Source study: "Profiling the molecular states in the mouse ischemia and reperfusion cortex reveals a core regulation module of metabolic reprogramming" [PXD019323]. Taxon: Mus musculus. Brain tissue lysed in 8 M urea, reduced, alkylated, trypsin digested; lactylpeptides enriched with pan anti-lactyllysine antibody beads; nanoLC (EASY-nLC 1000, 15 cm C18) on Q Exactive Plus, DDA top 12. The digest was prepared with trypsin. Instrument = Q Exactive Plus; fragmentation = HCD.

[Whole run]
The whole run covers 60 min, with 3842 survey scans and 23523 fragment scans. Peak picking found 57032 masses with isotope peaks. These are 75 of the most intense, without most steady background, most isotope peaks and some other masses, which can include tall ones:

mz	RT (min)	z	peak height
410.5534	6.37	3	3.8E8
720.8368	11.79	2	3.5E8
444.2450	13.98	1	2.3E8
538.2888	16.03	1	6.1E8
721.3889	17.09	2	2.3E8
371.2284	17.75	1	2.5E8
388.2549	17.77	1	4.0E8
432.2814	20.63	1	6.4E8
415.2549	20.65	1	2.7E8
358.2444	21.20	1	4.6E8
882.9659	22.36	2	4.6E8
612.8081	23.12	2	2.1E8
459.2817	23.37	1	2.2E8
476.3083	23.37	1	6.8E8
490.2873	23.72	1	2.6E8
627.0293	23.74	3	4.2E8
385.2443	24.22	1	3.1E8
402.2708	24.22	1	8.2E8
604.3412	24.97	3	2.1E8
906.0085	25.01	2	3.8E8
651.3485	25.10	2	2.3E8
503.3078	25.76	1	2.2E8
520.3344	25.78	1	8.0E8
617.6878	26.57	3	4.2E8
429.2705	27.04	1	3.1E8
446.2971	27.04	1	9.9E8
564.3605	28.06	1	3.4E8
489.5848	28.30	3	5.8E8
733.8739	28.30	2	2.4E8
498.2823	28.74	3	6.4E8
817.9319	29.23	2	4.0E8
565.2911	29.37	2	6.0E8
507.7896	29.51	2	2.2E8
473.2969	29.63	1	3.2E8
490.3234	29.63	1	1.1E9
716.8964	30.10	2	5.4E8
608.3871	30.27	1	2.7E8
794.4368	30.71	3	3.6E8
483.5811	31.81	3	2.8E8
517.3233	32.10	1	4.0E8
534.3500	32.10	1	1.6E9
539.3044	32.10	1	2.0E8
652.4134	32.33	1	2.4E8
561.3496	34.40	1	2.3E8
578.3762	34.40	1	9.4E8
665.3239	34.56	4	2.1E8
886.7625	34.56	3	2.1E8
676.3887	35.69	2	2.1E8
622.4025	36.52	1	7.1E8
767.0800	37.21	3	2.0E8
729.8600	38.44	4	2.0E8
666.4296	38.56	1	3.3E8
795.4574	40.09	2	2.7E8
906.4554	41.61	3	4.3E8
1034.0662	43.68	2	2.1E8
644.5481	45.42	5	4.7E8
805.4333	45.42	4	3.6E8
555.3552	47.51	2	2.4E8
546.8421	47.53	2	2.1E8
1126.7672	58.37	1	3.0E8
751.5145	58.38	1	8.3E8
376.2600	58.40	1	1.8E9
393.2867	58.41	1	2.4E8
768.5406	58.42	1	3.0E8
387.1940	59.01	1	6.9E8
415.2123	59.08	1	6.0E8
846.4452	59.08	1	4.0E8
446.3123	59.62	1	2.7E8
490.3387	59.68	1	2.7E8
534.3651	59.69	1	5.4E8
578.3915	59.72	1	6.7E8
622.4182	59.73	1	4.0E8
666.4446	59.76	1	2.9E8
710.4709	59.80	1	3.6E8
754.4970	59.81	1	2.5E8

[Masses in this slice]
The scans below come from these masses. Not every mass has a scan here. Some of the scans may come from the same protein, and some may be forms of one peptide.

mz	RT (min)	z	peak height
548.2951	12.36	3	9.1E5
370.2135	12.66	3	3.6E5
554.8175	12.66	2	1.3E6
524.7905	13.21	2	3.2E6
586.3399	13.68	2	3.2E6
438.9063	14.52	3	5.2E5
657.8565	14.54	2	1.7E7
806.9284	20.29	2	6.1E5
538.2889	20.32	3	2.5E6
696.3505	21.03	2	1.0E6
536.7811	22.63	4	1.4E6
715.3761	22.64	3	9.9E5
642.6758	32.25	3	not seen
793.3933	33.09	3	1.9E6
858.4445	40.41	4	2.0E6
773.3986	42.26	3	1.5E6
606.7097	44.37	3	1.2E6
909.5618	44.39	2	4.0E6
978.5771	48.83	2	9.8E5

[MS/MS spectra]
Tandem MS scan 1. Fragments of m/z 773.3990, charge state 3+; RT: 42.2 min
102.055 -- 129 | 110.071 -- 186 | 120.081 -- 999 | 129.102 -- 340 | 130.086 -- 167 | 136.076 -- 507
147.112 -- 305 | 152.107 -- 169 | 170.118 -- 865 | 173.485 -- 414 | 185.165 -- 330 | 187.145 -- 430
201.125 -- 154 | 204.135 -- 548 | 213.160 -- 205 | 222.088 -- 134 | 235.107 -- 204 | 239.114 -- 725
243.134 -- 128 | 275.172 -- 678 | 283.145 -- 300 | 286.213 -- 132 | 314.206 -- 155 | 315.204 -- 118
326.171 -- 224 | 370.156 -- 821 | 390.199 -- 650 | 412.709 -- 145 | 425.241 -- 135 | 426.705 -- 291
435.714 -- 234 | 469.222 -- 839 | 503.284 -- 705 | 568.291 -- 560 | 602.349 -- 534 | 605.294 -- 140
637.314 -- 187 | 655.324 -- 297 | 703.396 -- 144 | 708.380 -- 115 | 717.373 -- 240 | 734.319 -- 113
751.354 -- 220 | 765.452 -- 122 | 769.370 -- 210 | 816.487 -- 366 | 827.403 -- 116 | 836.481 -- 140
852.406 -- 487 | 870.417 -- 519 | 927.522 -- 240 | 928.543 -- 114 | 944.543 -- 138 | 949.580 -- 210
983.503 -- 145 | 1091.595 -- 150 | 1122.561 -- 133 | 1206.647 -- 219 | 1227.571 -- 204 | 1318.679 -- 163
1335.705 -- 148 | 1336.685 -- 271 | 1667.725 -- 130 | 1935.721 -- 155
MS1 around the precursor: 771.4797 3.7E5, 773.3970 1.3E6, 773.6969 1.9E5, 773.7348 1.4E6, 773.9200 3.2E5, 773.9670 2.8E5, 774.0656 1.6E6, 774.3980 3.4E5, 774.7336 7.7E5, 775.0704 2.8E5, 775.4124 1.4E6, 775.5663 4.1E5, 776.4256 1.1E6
Potential peptides: {"THMVVSNTLEDFQK(hib)VLDAGK": "90%"}
Protein: Bifunctional glutamate/proline--tRNA ligase (Eprs1, Q8CGC7)
Peaks accounted for:
  147.112 y1 +K
  204.135 y2 +G
  275.172 y3 +A
  390.199 y4 +D
  503.284 y5 +L
  602.349 y6 +V
  816.487 y7 +K(hib)
  944.543 y8 +Q
  1206.647 y10 +DF
  239.114 b2 +TH
  370.156 b3 +M
  469.222 b4 +V
  568.291 b5 +V
  655.324 b6 +S
  769.370 b7 +N
  870.417 b8 +T
  435.714 b8^2
  983.503 b9 +L
  1227.571 b11 +ED
  129.102 y1-18
  130.086 y1-17
  927.522 y8-17
  637.314 b6-18
  751.354 b7-18
  852.406 b8-18
  426.705 b8-18^2
  185.165 int VL-28
  213.160 int VL
  243.134 int LE
  286.213 int K(hib)V-28
  314.206 int K(hib)V
  605.294 int DFQK(hib)
  102.055 immonium E
  110.071 immonium H
  120.081 immonium F

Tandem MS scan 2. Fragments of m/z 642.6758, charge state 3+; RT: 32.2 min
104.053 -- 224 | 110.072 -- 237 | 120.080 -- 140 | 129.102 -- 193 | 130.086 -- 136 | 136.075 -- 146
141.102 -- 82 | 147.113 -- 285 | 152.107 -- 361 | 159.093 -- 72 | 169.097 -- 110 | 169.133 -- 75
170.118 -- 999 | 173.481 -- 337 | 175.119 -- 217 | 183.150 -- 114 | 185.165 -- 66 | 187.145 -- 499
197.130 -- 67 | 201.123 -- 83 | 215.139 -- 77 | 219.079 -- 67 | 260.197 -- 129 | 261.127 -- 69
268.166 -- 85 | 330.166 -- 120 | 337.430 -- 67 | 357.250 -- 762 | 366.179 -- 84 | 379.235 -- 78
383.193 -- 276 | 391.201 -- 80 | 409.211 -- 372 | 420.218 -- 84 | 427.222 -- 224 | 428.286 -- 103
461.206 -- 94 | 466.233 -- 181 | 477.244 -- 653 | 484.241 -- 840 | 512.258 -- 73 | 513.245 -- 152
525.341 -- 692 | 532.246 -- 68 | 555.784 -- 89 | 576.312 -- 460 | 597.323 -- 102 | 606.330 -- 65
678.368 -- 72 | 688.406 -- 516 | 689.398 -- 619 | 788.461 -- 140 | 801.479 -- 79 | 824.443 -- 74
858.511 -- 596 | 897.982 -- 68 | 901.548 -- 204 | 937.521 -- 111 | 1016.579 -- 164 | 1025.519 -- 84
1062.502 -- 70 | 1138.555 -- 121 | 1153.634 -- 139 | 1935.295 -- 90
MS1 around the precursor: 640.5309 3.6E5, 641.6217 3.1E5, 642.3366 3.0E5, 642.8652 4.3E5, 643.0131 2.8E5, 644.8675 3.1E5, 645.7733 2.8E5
Potential peptides: {"MDK(hib)AQIHDLVLVGGSTR": "90%"}
Protein: Heat shock 70 kDa protein 1A (Hspa1a, Q61696) (or a close relative)
Peaks accounted for:
  175.119 y1 +R
  420.218 y4 +GST
  477.244 y5 +G
  576.312 y6 +V
  689.398 y7 +L
  788.461 y8 +V
  901.548 y9 +L
  1016.579 y10 +D
  1153.634 y11 +H
  897.982 y16^2
  461.206 b3 +MDK(hib)
  532.246 b4 +A
  513.245 b8^2
  1138.555 b9 +L
  219.079 a2
  366.179 int IHD
  104.053 immonium M
  110.072 immonium H

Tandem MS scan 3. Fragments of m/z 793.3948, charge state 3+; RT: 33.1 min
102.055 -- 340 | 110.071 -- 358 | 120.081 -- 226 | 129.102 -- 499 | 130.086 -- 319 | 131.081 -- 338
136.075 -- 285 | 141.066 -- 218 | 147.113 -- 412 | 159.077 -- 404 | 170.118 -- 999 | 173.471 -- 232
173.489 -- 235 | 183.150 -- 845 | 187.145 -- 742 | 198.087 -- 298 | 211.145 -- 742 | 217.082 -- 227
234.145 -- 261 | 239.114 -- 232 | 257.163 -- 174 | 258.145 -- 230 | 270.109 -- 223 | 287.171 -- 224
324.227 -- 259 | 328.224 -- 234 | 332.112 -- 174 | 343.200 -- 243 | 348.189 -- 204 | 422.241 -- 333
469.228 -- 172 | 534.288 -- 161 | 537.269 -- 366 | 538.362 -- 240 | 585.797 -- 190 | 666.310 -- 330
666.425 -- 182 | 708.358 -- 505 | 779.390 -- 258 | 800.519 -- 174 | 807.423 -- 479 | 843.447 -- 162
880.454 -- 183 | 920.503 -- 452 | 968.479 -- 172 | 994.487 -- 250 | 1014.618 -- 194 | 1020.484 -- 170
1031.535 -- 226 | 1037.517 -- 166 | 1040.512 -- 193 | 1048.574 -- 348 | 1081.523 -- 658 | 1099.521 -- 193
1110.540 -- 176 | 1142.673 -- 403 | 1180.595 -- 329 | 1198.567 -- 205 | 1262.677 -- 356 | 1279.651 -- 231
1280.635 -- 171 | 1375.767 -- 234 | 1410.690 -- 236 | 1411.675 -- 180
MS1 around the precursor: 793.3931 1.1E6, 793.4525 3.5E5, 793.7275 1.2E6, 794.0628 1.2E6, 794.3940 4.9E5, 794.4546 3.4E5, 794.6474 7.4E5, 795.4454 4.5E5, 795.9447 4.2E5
Potential peptides: {"ASEDLK(hib)THMVVSNTLEDFQK": "90%"}
Protein: Bifunctional glutamate/proline--tRNA ligase (Eprs1, Q8CGC7)
Peaks accounted for:
  147.113 y1 +K
  422.241 y3 +FQ
  537.269 y4 +D
  666.310 y5 +E
  779.390 y6 +L
  880.454 y7 +T
  994.487 y8 +N
  1081.523 y9 +S
  1180.595 y10 +V
  1279.651 y11 +V
  1410.690 y12 +M
  1110.540 y18^2
  159.077 b2 +AS
  968.479 b8
  1099.521 b9 +M
  1198.567 b10 +V
  129.102 y1-18
  130.086 y1-17
  257.163 y2-18
  258.145 y2-17
  1037.517 y17-17^2
  141.066 b2-18
  270.109 b3-18
  1280.635 b11-17
  131.081 a2
  332.112 int SED
  102.055 immonium E
  110.071 immonium H
  120.081 immonium F

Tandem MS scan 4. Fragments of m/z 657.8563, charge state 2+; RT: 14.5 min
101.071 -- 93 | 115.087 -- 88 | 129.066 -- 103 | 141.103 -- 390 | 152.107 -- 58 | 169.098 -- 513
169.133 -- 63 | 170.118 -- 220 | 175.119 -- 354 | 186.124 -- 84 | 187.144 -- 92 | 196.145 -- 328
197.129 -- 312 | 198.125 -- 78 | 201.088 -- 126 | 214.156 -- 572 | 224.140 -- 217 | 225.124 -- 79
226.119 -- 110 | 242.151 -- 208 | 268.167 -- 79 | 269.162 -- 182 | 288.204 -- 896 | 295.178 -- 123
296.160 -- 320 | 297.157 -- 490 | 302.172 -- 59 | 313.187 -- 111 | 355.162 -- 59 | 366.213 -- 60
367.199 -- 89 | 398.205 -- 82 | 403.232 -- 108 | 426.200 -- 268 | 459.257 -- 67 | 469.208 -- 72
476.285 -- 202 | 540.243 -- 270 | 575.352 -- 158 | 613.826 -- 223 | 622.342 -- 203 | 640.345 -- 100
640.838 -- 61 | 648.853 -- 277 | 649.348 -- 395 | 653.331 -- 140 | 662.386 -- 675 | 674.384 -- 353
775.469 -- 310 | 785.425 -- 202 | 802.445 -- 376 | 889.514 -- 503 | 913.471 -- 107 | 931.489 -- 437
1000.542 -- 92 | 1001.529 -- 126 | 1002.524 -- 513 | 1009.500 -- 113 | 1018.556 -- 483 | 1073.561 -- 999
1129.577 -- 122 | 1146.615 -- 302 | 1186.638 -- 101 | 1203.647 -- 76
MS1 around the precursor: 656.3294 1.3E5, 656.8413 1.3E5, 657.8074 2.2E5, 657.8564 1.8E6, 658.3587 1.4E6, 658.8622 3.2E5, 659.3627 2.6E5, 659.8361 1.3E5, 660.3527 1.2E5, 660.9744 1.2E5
Potential peptides: {"QLAAEQGK(hib)DIR": "90%"}
Protein: Electron transfer flavoprotein-ubiquinone oxidoreductase, mitochondrial (Etfdh, Q921G7)
Peaks accounted for:
  175.119 y1 +R
  288.204 y2 +I
  403.232 y3 +D
  674.384 y5 +GK(hib)
  802.445 y6 +Q
  931.489 y7 +E
  1002.524 y8 +A
  1073.561 y9 +A
  1186.638 y10 +L
  242.151 b2 +QL
  313.187 b3 +A
  785.425 y6-17
  913.471 y7-18
  224.140 b2-18
  225.124 b2-17
  295.178 b3-18
  296.160 b3-17
  366.213 b4-18
  367.199 b4-17
  1009.500 b9-18
  101.071 a1
  214.156 a2
  648.853 precursor-18^2
  649.348 precursor-17^2
  201.088 int AE

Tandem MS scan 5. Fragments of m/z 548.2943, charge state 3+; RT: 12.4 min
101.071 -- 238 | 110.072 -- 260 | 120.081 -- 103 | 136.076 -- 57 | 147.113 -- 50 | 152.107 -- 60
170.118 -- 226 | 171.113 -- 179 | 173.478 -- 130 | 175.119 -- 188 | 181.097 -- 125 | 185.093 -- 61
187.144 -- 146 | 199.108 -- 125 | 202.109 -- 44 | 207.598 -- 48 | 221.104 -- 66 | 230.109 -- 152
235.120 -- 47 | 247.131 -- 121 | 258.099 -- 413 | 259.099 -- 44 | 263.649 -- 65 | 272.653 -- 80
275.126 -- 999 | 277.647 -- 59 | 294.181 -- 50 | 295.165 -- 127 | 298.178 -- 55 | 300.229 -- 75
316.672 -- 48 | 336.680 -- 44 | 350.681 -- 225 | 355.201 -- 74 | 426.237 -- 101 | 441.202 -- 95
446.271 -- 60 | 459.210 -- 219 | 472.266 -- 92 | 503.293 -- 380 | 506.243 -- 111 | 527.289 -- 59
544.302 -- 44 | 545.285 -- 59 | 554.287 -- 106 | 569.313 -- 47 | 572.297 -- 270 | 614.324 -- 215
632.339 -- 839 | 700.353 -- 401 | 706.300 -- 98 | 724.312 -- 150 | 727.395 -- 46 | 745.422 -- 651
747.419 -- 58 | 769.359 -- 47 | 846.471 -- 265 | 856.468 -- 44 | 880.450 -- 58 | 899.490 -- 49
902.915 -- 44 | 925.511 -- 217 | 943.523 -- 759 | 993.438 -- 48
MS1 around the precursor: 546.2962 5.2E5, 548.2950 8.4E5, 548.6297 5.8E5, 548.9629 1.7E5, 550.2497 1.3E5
Potential peptides: {"HHPSIQPTLEGGK(hib)R": "90%"}
Protein: Electron transfer flavoprotein-ubiquinone oxidoreductase, mitochondrial (Etfdh, Q921G7)
Peaks accounted for:
  175.119 y1 +R
  446.271 y3 +GK(hib)
  503.293 y4 +G
  632.339 y5 +E
  316.672 y5^2
  745.422 y6 +L
  846.471 y7 +T
  943.523 y8 +P
  472.266 y8^2
  275.126 b2 +HH
  459.210 b4 +PS
  230.109 b4^2
  572.297 b5 +I
  700.353 b6 +Q
  350.681 b6^2
  614.324 y5-18
  925.511 y8-18
  527.289 y9-18^2
  441.202 b4-18
  221.104 b4-18^2
  554.287 b5-18
  277.647 b5-18^2
  880.450 b8-18
  247.131 a2
  544.302 a5
  171.113 int PT-28
  181.097 int PT-18
  185.093 int PS
  199.108 int PT
  235.120 int HP
  298.178 int PSI
  426.237 int PSIQ
  101.071 immonium Q
  110.072 immonium H

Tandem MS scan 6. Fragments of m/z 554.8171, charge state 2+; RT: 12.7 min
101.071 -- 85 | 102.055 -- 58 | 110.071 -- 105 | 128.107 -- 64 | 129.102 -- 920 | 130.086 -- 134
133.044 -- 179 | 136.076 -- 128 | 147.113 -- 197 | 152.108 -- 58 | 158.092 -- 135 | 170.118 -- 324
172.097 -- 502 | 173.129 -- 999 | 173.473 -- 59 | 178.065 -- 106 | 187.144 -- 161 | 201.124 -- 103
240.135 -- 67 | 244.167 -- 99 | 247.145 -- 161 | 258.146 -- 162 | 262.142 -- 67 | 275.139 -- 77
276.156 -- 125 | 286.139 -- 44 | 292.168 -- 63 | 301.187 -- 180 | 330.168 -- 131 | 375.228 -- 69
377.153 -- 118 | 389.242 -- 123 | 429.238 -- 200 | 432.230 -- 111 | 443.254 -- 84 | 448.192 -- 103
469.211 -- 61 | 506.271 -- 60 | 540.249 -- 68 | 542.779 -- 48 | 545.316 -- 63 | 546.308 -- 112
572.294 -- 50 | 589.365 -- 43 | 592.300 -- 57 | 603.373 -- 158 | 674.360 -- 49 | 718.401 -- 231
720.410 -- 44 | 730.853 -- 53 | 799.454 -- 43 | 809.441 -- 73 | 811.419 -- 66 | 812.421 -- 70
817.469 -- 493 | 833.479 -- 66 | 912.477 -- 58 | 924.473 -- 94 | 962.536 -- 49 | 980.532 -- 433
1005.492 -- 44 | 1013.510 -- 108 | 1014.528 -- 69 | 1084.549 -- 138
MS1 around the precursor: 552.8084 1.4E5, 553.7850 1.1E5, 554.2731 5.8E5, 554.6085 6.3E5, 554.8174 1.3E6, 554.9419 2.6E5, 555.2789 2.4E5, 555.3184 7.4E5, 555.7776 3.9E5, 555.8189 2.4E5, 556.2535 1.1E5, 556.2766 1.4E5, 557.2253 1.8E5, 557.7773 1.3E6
Potential peptides: {"KYVDK(hib)LEK": "90%"}
Protein: Ubiquitin carboxyl-terminal hydrolase 5 (Usp5, P56399)
Peaks accounted for:
  147.113 y1 +K
  276.156 y2 +E
  389.242 y3 +L
  603.373 y4 +K(hib)
  718.401 y5 +D
  817.469 y6 +V
  980.532 y7 +Y
  292.168 b2 +KY
  833.479 b6
  129.102 y1-18
  130.086 y1-17
  258.146 y2-18
  799.454 y6-18
  275.139 b2-17
  546.308 precursor-17^2
  429.238 int VDK(hib)
  443.254 int DK(hib)L
  572.294 int DK(hib)LE
  592.300 int YVDK(hib)
  102.055 immonium E
  136.076 immonium Y

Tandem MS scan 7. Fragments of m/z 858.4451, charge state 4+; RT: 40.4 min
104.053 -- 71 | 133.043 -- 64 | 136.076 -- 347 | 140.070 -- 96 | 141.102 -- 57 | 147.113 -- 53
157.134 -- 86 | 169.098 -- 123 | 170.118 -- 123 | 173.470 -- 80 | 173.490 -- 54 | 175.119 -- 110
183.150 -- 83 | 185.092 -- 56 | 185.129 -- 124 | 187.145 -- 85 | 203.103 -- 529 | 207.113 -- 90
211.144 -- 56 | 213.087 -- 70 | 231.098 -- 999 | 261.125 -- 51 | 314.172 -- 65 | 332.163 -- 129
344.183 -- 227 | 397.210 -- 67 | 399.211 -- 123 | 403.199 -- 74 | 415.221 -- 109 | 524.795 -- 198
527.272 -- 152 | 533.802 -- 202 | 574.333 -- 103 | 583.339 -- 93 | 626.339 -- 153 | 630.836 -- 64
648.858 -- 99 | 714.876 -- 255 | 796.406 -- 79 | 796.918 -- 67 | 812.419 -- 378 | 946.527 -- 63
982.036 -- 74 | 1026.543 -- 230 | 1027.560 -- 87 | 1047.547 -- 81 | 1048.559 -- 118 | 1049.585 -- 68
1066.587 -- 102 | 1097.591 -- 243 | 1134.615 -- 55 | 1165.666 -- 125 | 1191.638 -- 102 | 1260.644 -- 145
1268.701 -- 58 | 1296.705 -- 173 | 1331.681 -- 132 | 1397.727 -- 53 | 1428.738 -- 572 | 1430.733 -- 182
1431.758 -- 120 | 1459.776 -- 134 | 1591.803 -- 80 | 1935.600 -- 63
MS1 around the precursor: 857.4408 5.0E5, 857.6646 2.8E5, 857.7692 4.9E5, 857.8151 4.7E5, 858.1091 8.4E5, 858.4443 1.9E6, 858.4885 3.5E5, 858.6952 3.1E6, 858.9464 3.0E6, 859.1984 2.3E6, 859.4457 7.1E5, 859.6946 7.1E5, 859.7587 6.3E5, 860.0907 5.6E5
Potential peptides: {"TELAEPIAIRPTSETVMYPAYAK(hib)WVQSHR": "90%"}
Protein: Bifunctional glutamate/proline--tRNA ligase (Eprs1, Q8CGC7)
Peaks accounted for:
  175.119 y1 +R
  399.211 y3 +SH
  527.272 y4 +Q
  626.339 y5 +V
  812.419 y6 +W
  1026.543 y7 +K(hib)
  1097.591 y8 +A
  1260.644 y9 +Y
  630.836 y9^2
  1331.681 y10 +A
  1428.738 y11 +P
  714.876 y11^2
  1591.803 y12 +Y
  796.406 y12^2
  231.098 b2 +TE
  344.183 b3 +L
  415.221 b4 +A
  213.087 b2-18
  397.210 b4-18
  796.918 b15-17^2
  203.103 a2
  141.102 int PA-28
  157.134 int LA-28
  169.098 int PA
  183.150 int PI-28
  185.129 int LA
  211.144 int PI
  261.125 int YP
  314.172 int ELA
  332.163 int TVM
  403.199 int PAYA
  104.053 immonium M
  136.076 immonium Y

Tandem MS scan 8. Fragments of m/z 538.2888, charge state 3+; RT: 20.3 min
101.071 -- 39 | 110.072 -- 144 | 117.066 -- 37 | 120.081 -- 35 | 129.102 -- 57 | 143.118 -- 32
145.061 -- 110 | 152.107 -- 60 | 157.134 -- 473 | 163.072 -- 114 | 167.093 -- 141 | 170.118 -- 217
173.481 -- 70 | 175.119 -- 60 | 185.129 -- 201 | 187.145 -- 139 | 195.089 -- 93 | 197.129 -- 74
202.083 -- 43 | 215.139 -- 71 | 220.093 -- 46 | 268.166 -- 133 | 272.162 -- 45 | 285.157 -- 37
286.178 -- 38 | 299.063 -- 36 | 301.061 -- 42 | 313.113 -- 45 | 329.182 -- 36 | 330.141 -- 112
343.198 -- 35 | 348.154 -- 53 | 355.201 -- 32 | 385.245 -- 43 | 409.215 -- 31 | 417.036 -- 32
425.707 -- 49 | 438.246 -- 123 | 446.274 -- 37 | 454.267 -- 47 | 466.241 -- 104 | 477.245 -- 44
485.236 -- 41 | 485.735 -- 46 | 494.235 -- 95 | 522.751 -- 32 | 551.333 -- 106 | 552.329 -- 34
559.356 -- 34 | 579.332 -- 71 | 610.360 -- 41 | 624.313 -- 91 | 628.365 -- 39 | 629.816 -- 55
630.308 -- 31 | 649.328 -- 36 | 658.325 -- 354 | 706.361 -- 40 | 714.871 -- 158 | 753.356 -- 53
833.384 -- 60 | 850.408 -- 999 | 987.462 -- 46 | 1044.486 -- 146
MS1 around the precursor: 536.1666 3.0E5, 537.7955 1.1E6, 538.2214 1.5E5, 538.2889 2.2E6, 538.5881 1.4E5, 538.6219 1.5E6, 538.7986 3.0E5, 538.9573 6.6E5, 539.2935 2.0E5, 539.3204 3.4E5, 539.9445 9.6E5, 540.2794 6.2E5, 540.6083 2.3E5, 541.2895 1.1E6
Potential peptides: {"ALIGK(hib)GHPEFSTNR": "90%"}
Protein: Ubiquitin carboxyl-terminal hydrolase 5 (Usp5, P56399)
Peaks accounted for:
  175.119 y1 +R
  477.245 y4 +STN
  624.313 y5 +F
  753.356 y6 +E
  850.408 y7 +P
  425.707 y7^2
  987.462 y8 +H
  494.235 y8^2
  1044.486 y9 +G
  522.751 y9^2
  629.816 y10^2 +K(hib)
  658.325 y11^2 +G
  714.871 y12^2 +I
  185.129 b2 +AL
  833.384 y7-17
  485.236 y8-18^2
  706.361 y12-17^2
  157.134 a2
  167.093 int GH-28
  195.089 int GH
  272.162 int GK(hib)
  329.182 int GK(hib)G
  385.245 int IGK(hib)
  466.241 int GK(hib)GH
  110.072 immonium H
  120.081 immonium F
  485.735 y8-18^2 13C

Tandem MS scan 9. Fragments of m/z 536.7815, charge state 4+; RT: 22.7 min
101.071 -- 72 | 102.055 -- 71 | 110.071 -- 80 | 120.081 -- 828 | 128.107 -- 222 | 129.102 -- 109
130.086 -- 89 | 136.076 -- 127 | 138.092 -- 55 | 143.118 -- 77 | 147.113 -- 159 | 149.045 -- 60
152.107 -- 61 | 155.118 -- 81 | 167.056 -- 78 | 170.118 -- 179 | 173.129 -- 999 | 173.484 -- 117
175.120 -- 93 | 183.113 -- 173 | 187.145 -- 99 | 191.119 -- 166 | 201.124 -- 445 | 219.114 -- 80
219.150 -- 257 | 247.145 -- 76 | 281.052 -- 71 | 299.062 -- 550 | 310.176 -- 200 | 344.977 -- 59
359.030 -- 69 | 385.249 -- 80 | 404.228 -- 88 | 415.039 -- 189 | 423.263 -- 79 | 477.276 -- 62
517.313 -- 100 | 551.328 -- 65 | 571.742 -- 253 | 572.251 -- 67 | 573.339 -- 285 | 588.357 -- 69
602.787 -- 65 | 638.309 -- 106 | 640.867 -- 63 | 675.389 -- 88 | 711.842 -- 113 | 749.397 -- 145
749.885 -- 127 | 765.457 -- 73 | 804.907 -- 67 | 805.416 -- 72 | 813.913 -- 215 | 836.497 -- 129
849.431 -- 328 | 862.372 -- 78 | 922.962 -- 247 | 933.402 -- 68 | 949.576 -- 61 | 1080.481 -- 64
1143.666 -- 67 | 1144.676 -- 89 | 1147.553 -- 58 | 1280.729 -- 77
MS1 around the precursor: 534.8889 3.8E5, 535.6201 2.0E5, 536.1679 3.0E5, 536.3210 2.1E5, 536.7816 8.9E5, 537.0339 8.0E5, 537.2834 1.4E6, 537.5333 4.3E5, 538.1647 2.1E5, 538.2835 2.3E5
Potential peptides: {"VTVFAEGC(cam)HGHLAK(hib)QLYK": "90%"}
Protein: Electron transfer flavoprotein-ubiquinone oxidoreductase, mitochondrial (Etfdh, Q921G7)
Peaks accounted for:
  147.113 y1 +K
  310.176 y2 +Y
  423.263 y3 +L
  551.328 y4 +Q
  765.457 y5 +K(hib)
  836.497 y6 +A
  949.576 y7 +L
  1143.666 y9 +GH
  1280.729 y10 +H
  640.867 y10^2
  749.397 y12^2 +GC(cam)
  813.913 y13^2 +E
  849.431 y14^2 +A
  922.962 y15^2 +F
  201.124 b2 +VT
  129.102 y1-18
  130.086 y1-17
  804.907 y13-18^2
  183.113 b2-18
  173.129 a2
  191.119 int FA-28
  219.114 int FA
  219.150 int VF-28
  247.145 int VF
  101.071 immonium Q
  102.055 immonium E
  110.071 immonium H
  120.081 immonium F
  136.076 immonium Y
  805.416 y13-18^2 13C
  1144.676 y9 13C

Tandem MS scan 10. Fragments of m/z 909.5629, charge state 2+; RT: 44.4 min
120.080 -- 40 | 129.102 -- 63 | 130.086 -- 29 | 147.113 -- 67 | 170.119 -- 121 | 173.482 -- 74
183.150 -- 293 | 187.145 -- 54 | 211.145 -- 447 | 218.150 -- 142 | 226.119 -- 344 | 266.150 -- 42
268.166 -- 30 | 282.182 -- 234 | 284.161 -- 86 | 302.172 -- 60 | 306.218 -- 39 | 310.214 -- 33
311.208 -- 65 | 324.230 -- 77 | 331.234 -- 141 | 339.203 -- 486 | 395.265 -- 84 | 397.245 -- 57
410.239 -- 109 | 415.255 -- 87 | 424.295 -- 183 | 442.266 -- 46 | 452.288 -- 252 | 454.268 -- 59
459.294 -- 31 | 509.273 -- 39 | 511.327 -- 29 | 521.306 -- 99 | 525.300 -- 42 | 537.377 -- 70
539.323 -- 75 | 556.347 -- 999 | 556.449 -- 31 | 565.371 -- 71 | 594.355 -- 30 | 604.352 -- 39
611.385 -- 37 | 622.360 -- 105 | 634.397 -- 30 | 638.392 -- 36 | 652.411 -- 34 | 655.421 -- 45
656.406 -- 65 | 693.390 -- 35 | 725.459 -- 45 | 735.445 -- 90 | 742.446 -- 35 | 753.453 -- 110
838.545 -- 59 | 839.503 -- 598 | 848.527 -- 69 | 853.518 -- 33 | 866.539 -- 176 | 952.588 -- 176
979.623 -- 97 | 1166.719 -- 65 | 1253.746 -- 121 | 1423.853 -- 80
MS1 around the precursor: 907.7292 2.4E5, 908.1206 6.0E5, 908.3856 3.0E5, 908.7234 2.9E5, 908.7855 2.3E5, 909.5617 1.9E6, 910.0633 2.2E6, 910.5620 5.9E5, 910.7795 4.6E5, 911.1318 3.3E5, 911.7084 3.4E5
Potential peptides: {"IPLAGLSK(hib)LPSVPQIAK": "90%"}
Protein: Rap1 GTPase-activating protein 2 (Rap1gap2, Q5SVL6)
Peaks accounted for:
  147.113 y1 +K
  218.150 y2 +A
  331.234 y3 +I
  459.294 y4 +Q
  556.347 y5 +P
  655.421 y6 +V
  742.446 y7 +S
  839.503 y8 +P
  952.588 y9 +L
  1166.719 y10 +K(hib)
  1253.746 y11 +S
  1423.853 y13 +GL
  211.145 b2 +IP
  324.230 b3 +L
  395.265 b4 +A
  452.288 b5 +G
  565.371 b6 +L
  652.411 b7 +S
  866.539 b8 +K(hib)
  979.623 b9 +L
  129.102 y1-18
  130.086 y1-17
  442.266 y4-17
  539.323 y5-17
  638.392 y6-17
  306.218 b3-18
  634.397 b7-18
  848.527 b8-18
  735.445 b14-18^2
  183.150 a2
  424.295 a5
  537.377 a6
  838.545 a8
  226.119 int PQ
  266.150 int PSV-18
  282.182 int PLA
  284.161 int PSV
  302.172 int SK(hib)
  339.203 int PQI
  397.245 int LPSV
  410.239 int PQIA
  415.255 int LSK(hib)
  509.273 int PSVPQ
  622.360 int PSVPQI

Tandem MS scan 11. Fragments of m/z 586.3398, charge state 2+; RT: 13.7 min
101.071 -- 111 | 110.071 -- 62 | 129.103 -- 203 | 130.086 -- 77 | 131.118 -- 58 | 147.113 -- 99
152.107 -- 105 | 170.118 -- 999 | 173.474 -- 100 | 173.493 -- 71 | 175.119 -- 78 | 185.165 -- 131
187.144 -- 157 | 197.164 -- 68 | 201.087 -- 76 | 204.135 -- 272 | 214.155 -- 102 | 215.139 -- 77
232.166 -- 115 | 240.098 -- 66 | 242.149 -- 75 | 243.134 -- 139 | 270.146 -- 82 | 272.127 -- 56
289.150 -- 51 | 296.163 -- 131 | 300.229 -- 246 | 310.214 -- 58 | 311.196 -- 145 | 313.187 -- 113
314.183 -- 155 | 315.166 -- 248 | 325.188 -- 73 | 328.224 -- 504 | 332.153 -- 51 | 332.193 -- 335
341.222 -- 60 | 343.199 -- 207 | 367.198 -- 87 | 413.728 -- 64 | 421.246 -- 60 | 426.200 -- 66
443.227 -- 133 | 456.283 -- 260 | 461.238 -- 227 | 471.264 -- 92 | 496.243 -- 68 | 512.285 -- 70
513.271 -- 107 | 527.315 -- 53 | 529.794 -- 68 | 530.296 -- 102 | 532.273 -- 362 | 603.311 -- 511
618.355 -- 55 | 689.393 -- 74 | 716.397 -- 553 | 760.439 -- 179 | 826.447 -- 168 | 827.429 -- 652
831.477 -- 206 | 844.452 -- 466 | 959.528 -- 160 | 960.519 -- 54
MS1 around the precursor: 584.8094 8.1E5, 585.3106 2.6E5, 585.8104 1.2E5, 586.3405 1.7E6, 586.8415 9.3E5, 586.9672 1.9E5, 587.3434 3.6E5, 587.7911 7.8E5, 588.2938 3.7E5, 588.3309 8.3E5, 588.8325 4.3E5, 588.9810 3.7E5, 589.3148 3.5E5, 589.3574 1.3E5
Potential peptides: {"LK(hib)QLAAEQGK": "90%"}
Protein: Electron transfer flavoprotein-ubiquinone oxidoreductase, mitochondrial (Etfdh, Q921G7)
Peaks accounted for:
  147.113 y1 +K
  204.135 y2 +G
  332.193 y3 +Q
  461.238 y4 +E
  532.273 y5 +A
  603.311 y6 +A
  716.397 y7 +L
  844.452 y8 +Q
  529.794 y9^2 +K(hib)
  328.224 b2 +LK(hib)
  456.283 b3 +Q
  129.103 y1-18
  130.086 y1-17
  314.183 y3-18
  315.166 y3-17
  443.227 y4-18
  826.447 y8-18
  827.429 y8-17
  413.728 y8-18^2
  310.214 b2-18
  311.196 b2-17
  300.229 a2
  201.087 int AE
  214.155 int QL-28
  242.149 int QL
  272.127 int AAE
  313.187 int QLA
  343.199 int K(hib)Q
  101.071 immonium Q

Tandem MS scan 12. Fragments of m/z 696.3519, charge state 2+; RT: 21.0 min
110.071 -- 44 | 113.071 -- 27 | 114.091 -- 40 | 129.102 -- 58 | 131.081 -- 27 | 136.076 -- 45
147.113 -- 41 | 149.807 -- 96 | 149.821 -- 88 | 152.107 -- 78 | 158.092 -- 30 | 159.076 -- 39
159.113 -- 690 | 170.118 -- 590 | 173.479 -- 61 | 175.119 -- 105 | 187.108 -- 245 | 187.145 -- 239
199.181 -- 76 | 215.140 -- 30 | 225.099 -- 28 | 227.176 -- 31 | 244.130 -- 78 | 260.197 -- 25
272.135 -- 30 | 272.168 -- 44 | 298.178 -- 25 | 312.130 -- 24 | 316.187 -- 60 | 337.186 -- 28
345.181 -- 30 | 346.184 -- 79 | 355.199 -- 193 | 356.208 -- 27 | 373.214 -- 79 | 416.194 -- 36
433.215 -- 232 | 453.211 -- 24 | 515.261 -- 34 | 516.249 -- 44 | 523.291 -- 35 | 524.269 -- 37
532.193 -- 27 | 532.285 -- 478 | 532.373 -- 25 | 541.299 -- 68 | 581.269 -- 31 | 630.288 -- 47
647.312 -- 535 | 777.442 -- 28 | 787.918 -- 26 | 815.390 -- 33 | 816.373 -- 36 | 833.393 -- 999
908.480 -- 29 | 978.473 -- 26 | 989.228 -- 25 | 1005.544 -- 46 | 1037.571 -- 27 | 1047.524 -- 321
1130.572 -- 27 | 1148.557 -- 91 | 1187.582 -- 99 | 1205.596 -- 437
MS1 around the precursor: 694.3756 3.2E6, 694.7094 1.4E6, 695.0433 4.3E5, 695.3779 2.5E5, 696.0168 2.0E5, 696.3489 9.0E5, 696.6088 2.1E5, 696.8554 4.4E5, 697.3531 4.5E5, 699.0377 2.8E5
Potential peptides: {"SVGTK(hib)WDVSGNR": "90%"}
Protein: Bifunctional glutamate/proline--tRNA ligase (Eprs1, Q8CGC7)
Peaks accounted for:
  175.119 y1 +R
  346.184 y3 +GN
  433.215 y4 +S
  532.285 y5 +V
  647.312 y6 +D
  833.393 y7 +W
  1047.524 y8 +K(hib)
  524.269 y8^2
  1205.596 y10 +GT
  187.108 b2 +SV
  244.130 b3 +G
  345.181 b4 +T
  158.092 y1-17
  272.135 y2-17
  416.194 y4-17
  515.261 y5-17
  630.288 y6-17
  815.390 y7-18
  816.373 y7-17
  1130.572 y9-18
  1187.582 y10-18
  541.299 b5-18
  159.113 a2
  131.081 int GT-28
  159.076 int GT
  298.178 int TK(hib)-18
  316.187 int TK(hib)
  516.249 int K(hib)WD

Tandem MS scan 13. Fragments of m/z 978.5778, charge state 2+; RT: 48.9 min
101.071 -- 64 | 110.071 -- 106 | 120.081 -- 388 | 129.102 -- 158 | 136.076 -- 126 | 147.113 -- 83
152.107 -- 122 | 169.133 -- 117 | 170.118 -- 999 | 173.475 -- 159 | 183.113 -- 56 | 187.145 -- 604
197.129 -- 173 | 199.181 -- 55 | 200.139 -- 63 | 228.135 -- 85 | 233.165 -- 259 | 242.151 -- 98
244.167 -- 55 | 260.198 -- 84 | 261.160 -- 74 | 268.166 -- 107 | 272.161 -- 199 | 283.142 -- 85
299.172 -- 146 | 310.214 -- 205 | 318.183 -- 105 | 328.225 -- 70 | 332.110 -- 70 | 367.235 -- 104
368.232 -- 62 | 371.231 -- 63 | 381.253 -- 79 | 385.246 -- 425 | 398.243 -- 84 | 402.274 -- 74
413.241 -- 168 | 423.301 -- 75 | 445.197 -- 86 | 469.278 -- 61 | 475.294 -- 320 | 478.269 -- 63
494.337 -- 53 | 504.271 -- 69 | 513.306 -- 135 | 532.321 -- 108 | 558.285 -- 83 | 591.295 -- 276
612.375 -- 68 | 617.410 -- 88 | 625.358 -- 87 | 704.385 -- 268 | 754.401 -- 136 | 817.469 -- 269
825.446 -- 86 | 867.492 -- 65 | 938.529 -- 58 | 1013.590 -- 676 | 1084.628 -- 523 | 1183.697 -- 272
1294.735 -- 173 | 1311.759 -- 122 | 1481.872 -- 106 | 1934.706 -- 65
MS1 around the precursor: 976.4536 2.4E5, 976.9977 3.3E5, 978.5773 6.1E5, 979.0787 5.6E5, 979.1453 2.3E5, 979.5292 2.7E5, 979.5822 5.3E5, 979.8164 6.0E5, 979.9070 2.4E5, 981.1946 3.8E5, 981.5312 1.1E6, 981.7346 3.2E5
Potential peptides: {"FLK(hib)GLQVAPVLLSDELK": "90%"}
Protein: Diphosphomevalonate decarboxylase (Mvd, Q99JF5)
Peaks accounted for:
  147.113 y1 +K
  260.198 y2 +L
  504.271 y4 +DE
  591.295 y5 +S
  704.385 y6 +L
  817.469 y7 +L
  1013.590 y9 +PV
  1084.628 y10 +A
  1183.697 y11 +V
  1311.759 y12 +Q
  1481.872 y14 +GL
  261.160 b2 +FL
  475.294 b3 +K(hib)
  532.321 b4 +G
  129.102 y1-18
  371.231 y3-18
  1294.735 y12-17
  233.165 a2
  268.166 int VAP
  299.172 int GLQ
  310.214 int PVL
  332.110 int SDE
  367.235 int VAPV
  381.253 int APVL
  385.246 int LK(hib)G
  398.243 int GLQV
  423.301 int PVLL
  445.197 int LSDE
  513.306 int K(hib)GLQ
  625.358 int PVLLSD
  101.071 immonium Q
  120.081 immonium F

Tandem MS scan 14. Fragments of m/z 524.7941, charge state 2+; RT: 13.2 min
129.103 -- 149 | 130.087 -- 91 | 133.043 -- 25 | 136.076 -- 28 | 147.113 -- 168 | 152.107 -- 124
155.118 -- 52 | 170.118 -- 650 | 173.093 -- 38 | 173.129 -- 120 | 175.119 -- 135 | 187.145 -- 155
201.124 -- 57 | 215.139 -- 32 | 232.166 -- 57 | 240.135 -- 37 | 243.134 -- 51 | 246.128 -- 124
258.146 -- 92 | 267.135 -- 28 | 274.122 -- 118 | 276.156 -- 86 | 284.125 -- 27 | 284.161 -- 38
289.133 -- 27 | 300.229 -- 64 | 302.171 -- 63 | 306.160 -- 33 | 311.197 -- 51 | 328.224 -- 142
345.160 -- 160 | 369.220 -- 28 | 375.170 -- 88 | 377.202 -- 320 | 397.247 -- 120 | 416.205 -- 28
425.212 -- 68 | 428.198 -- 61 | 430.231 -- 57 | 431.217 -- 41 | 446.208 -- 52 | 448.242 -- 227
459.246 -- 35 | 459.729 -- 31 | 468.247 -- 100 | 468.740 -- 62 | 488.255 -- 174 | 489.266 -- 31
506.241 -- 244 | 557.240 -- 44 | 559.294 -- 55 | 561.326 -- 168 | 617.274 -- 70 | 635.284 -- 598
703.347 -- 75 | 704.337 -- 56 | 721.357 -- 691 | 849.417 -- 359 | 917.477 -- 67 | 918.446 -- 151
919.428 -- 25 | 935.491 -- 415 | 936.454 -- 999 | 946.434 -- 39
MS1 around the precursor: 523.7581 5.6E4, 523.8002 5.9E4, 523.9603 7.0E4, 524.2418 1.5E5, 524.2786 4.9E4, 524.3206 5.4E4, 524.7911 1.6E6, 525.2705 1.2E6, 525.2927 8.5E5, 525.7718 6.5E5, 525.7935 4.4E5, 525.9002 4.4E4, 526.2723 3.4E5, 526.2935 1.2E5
Potential peptides: {"IK(hib)C(cam)LATEK": "90%"}
Protein: Ubiquitin carboxyl-terminal hydrolase 5 (Usp5, P56399)
Peaks accounted for:
  147.113 y1 +K
  276.156 y2 +E
  377.202 y3 +T
  448.242 y4 +A
  561.326 y5 +L
  721.357 y6 +C(cam)
  935.491 y7 +K(hib)
  468.247 y7^2
  328.224 b2 +IK(hib)
  488.255 b3 +C(cam)
  129.103 y1-18
  130.087 y1-17
  258.146 y2-18
  430.231 y4-18
  431.217 y4-17
  703.347 y6-18
  704.337 y6-17
  917.477 y7-18
  459.246 y7-18^2
  311.197 b2-17
  300.229 a2
  345.160 int C(cam)LA
  446.208 int C(cam)LAT
  559.294 int K(hib)C(cam)LA
  133.043 immonium C(cam)

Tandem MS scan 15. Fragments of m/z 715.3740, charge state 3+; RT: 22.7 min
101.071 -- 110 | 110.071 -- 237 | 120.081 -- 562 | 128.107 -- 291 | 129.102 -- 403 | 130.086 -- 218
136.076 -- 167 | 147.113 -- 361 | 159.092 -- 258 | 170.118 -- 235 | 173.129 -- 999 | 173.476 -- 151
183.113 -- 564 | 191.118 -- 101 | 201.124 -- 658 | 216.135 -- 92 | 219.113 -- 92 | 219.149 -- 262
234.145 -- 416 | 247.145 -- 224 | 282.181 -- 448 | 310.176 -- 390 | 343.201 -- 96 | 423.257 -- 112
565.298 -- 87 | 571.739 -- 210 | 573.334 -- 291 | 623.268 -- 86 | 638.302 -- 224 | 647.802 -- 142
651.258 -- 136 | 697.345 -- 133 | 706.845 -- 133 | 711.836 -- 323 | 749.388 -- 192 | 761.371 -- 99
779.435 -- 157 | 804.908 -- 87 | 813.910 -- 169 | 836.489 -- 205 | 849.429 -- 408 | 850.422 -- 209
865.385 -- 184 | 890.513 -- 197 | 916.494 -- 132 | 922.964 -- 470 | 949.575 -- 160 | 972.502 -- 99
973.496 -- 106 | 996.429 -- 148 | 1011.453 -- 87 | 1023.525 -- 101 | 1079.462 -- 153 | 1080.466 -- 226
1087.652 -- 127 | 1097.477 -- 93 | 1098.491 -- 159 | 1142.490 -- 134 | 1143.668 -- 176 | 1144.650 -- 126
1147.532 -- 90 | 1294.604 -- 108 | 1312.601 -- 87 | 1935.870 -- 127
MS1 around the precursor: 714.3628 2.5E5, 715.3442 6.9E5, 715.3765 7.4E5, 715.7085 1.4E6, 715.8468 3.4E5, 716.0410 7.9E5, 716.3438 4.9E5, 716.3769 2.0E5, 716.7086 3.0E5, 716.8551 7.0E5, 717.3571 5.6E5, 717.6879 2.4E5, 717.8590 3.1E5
The same neutral mass as scan 9, at another charge and at about the same time. Shared peaks include scan 9's y3, y6, y7, y9, y12^2, y13^2, y14^2 and y15^2.
Potential peptides: {"VTVFAEGC(cam)HGHLAK(hib)QLYK": "80%"}
Protein: Electron transfer flavoprotein-ubiquinone oxidoreductase, mitochondrial (Etfdh, Q921G7), if the peptide is right
Peaks accounted for:
  147.113 y1 +K
  310.176 y2 +Y
  423.257 y3 +L
  836.489 y6 +AK(hib)Q
  949.575 y7 +L
  1143.668 y9 +GH
  749.388 y12^2 +GC(cam)H
  813.910 y13^2 +E
  849.429 y14^2 +A
  922.964 y15^2 +F
  972.502 y16^2 +V
  201.124 b2 +VT
  129.102 y1-18
  130.086 y1-17
  804.908 y13-18^2
  183.113 b2-18
  282.181 b3-18
  173.129 a2
  191.118 int FA-28
  219.113 int FA
  219.149 int VF-28
  247.145 int VF
  343.201 int K(hib)Q
  101.071 immonium Q
  110.071 immonium H
  120.081 immonium F
  136.076 immonium Y

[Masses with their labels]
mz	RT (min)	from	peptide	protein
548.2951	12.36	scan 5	HHPSIQPTLEGGK(hib)R	Etfdh
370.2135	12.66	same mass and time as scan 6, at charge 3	KYVDK(hib)LEK	Usp5
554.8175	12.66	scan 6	KYVDK(hib)LEK	Usp5
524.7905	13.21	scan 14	IK(hib)C(cam)LATEK	Usp5
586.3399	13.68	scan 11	LK(hib)QLAAEQGK	Etfdh
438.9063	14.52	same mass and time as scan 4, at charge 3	QLAAEQGK(hib)DIR	Etfdh
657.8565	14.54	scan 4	QLAAEQGK(hib)DIR	Etfdh
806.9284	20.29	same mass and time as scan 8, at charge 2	ALIGK(hib)GHPEFSTNR	Usp5
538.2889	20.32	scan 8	ALIGK(hib)GHPEFSTNR	Usp5
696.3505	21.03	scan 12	SVGTK(hib)WDVSGNR	Eprs1
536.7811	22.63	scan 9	VTVFAEGC(cam)HGHLAK(hib)QLYK	Etfdh
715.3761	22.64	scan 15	VTVFAEGC(cam)HGHLAK(hib)QLYK (uncertain)	Etfdh, if the peptide is right
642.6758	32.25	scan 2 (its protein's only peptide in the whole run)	MDK(hib)AQIHDLVLVGGSTR	Hspa1a (or a close relative) (rests on one peptide)
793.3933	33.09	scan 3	ASEDLK(hib)THMVVSNTLEDFQK	Eprs1
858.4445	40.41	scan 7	TELAEPIAIRPTSETVMYPAYAK(hib)WVQSHR	Eprs1
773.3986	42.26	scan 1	THMVVSNTLEDFQK(hib)VLDAGK	Eprs1
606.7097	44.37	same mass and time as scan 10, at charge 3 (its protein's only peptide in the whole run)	IPLAGLSK(hib)LPSVPQIAK	Rap1gap2 (rests on one peptide)
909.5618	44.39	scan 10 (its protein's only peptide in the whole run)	IPLAGLSK(hib)LPSVPQIAK	Rap1gap2 (rests on one peptide)
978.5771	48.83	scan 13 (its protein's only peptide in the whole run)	FLK(hib)GLQVAPVLLSDELK	Mvd (rests on one peptide)

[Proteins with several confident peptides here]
- Scans 1, 3, 7 and 12: 4 peptides of Bifunctional glutamate/proline--tRNA ligase (Eprs1, Q8CGC7). These scans cover residues 162-173, 1110-1138 and 1416-1441 of its 1512 residues.
- Scans 4, 5, 9 and 11: 4 peptides of Electron transfer flavoprotein-ubiquinone oxidoreductase, mitochondrial (Etfdh, Q921G7). These scans cover residues 86-98, 240-257 and 344-357 of its 616 residues. Scan 15 may belong here too.
- Scans 6, 8 and 14: 3 peptides of Ubiquitin carboxyl-terminal hydrolase 5 (Usp5, P56399). These scans cover residues 353-360, 419-432 and 469-476 of its 858 residues.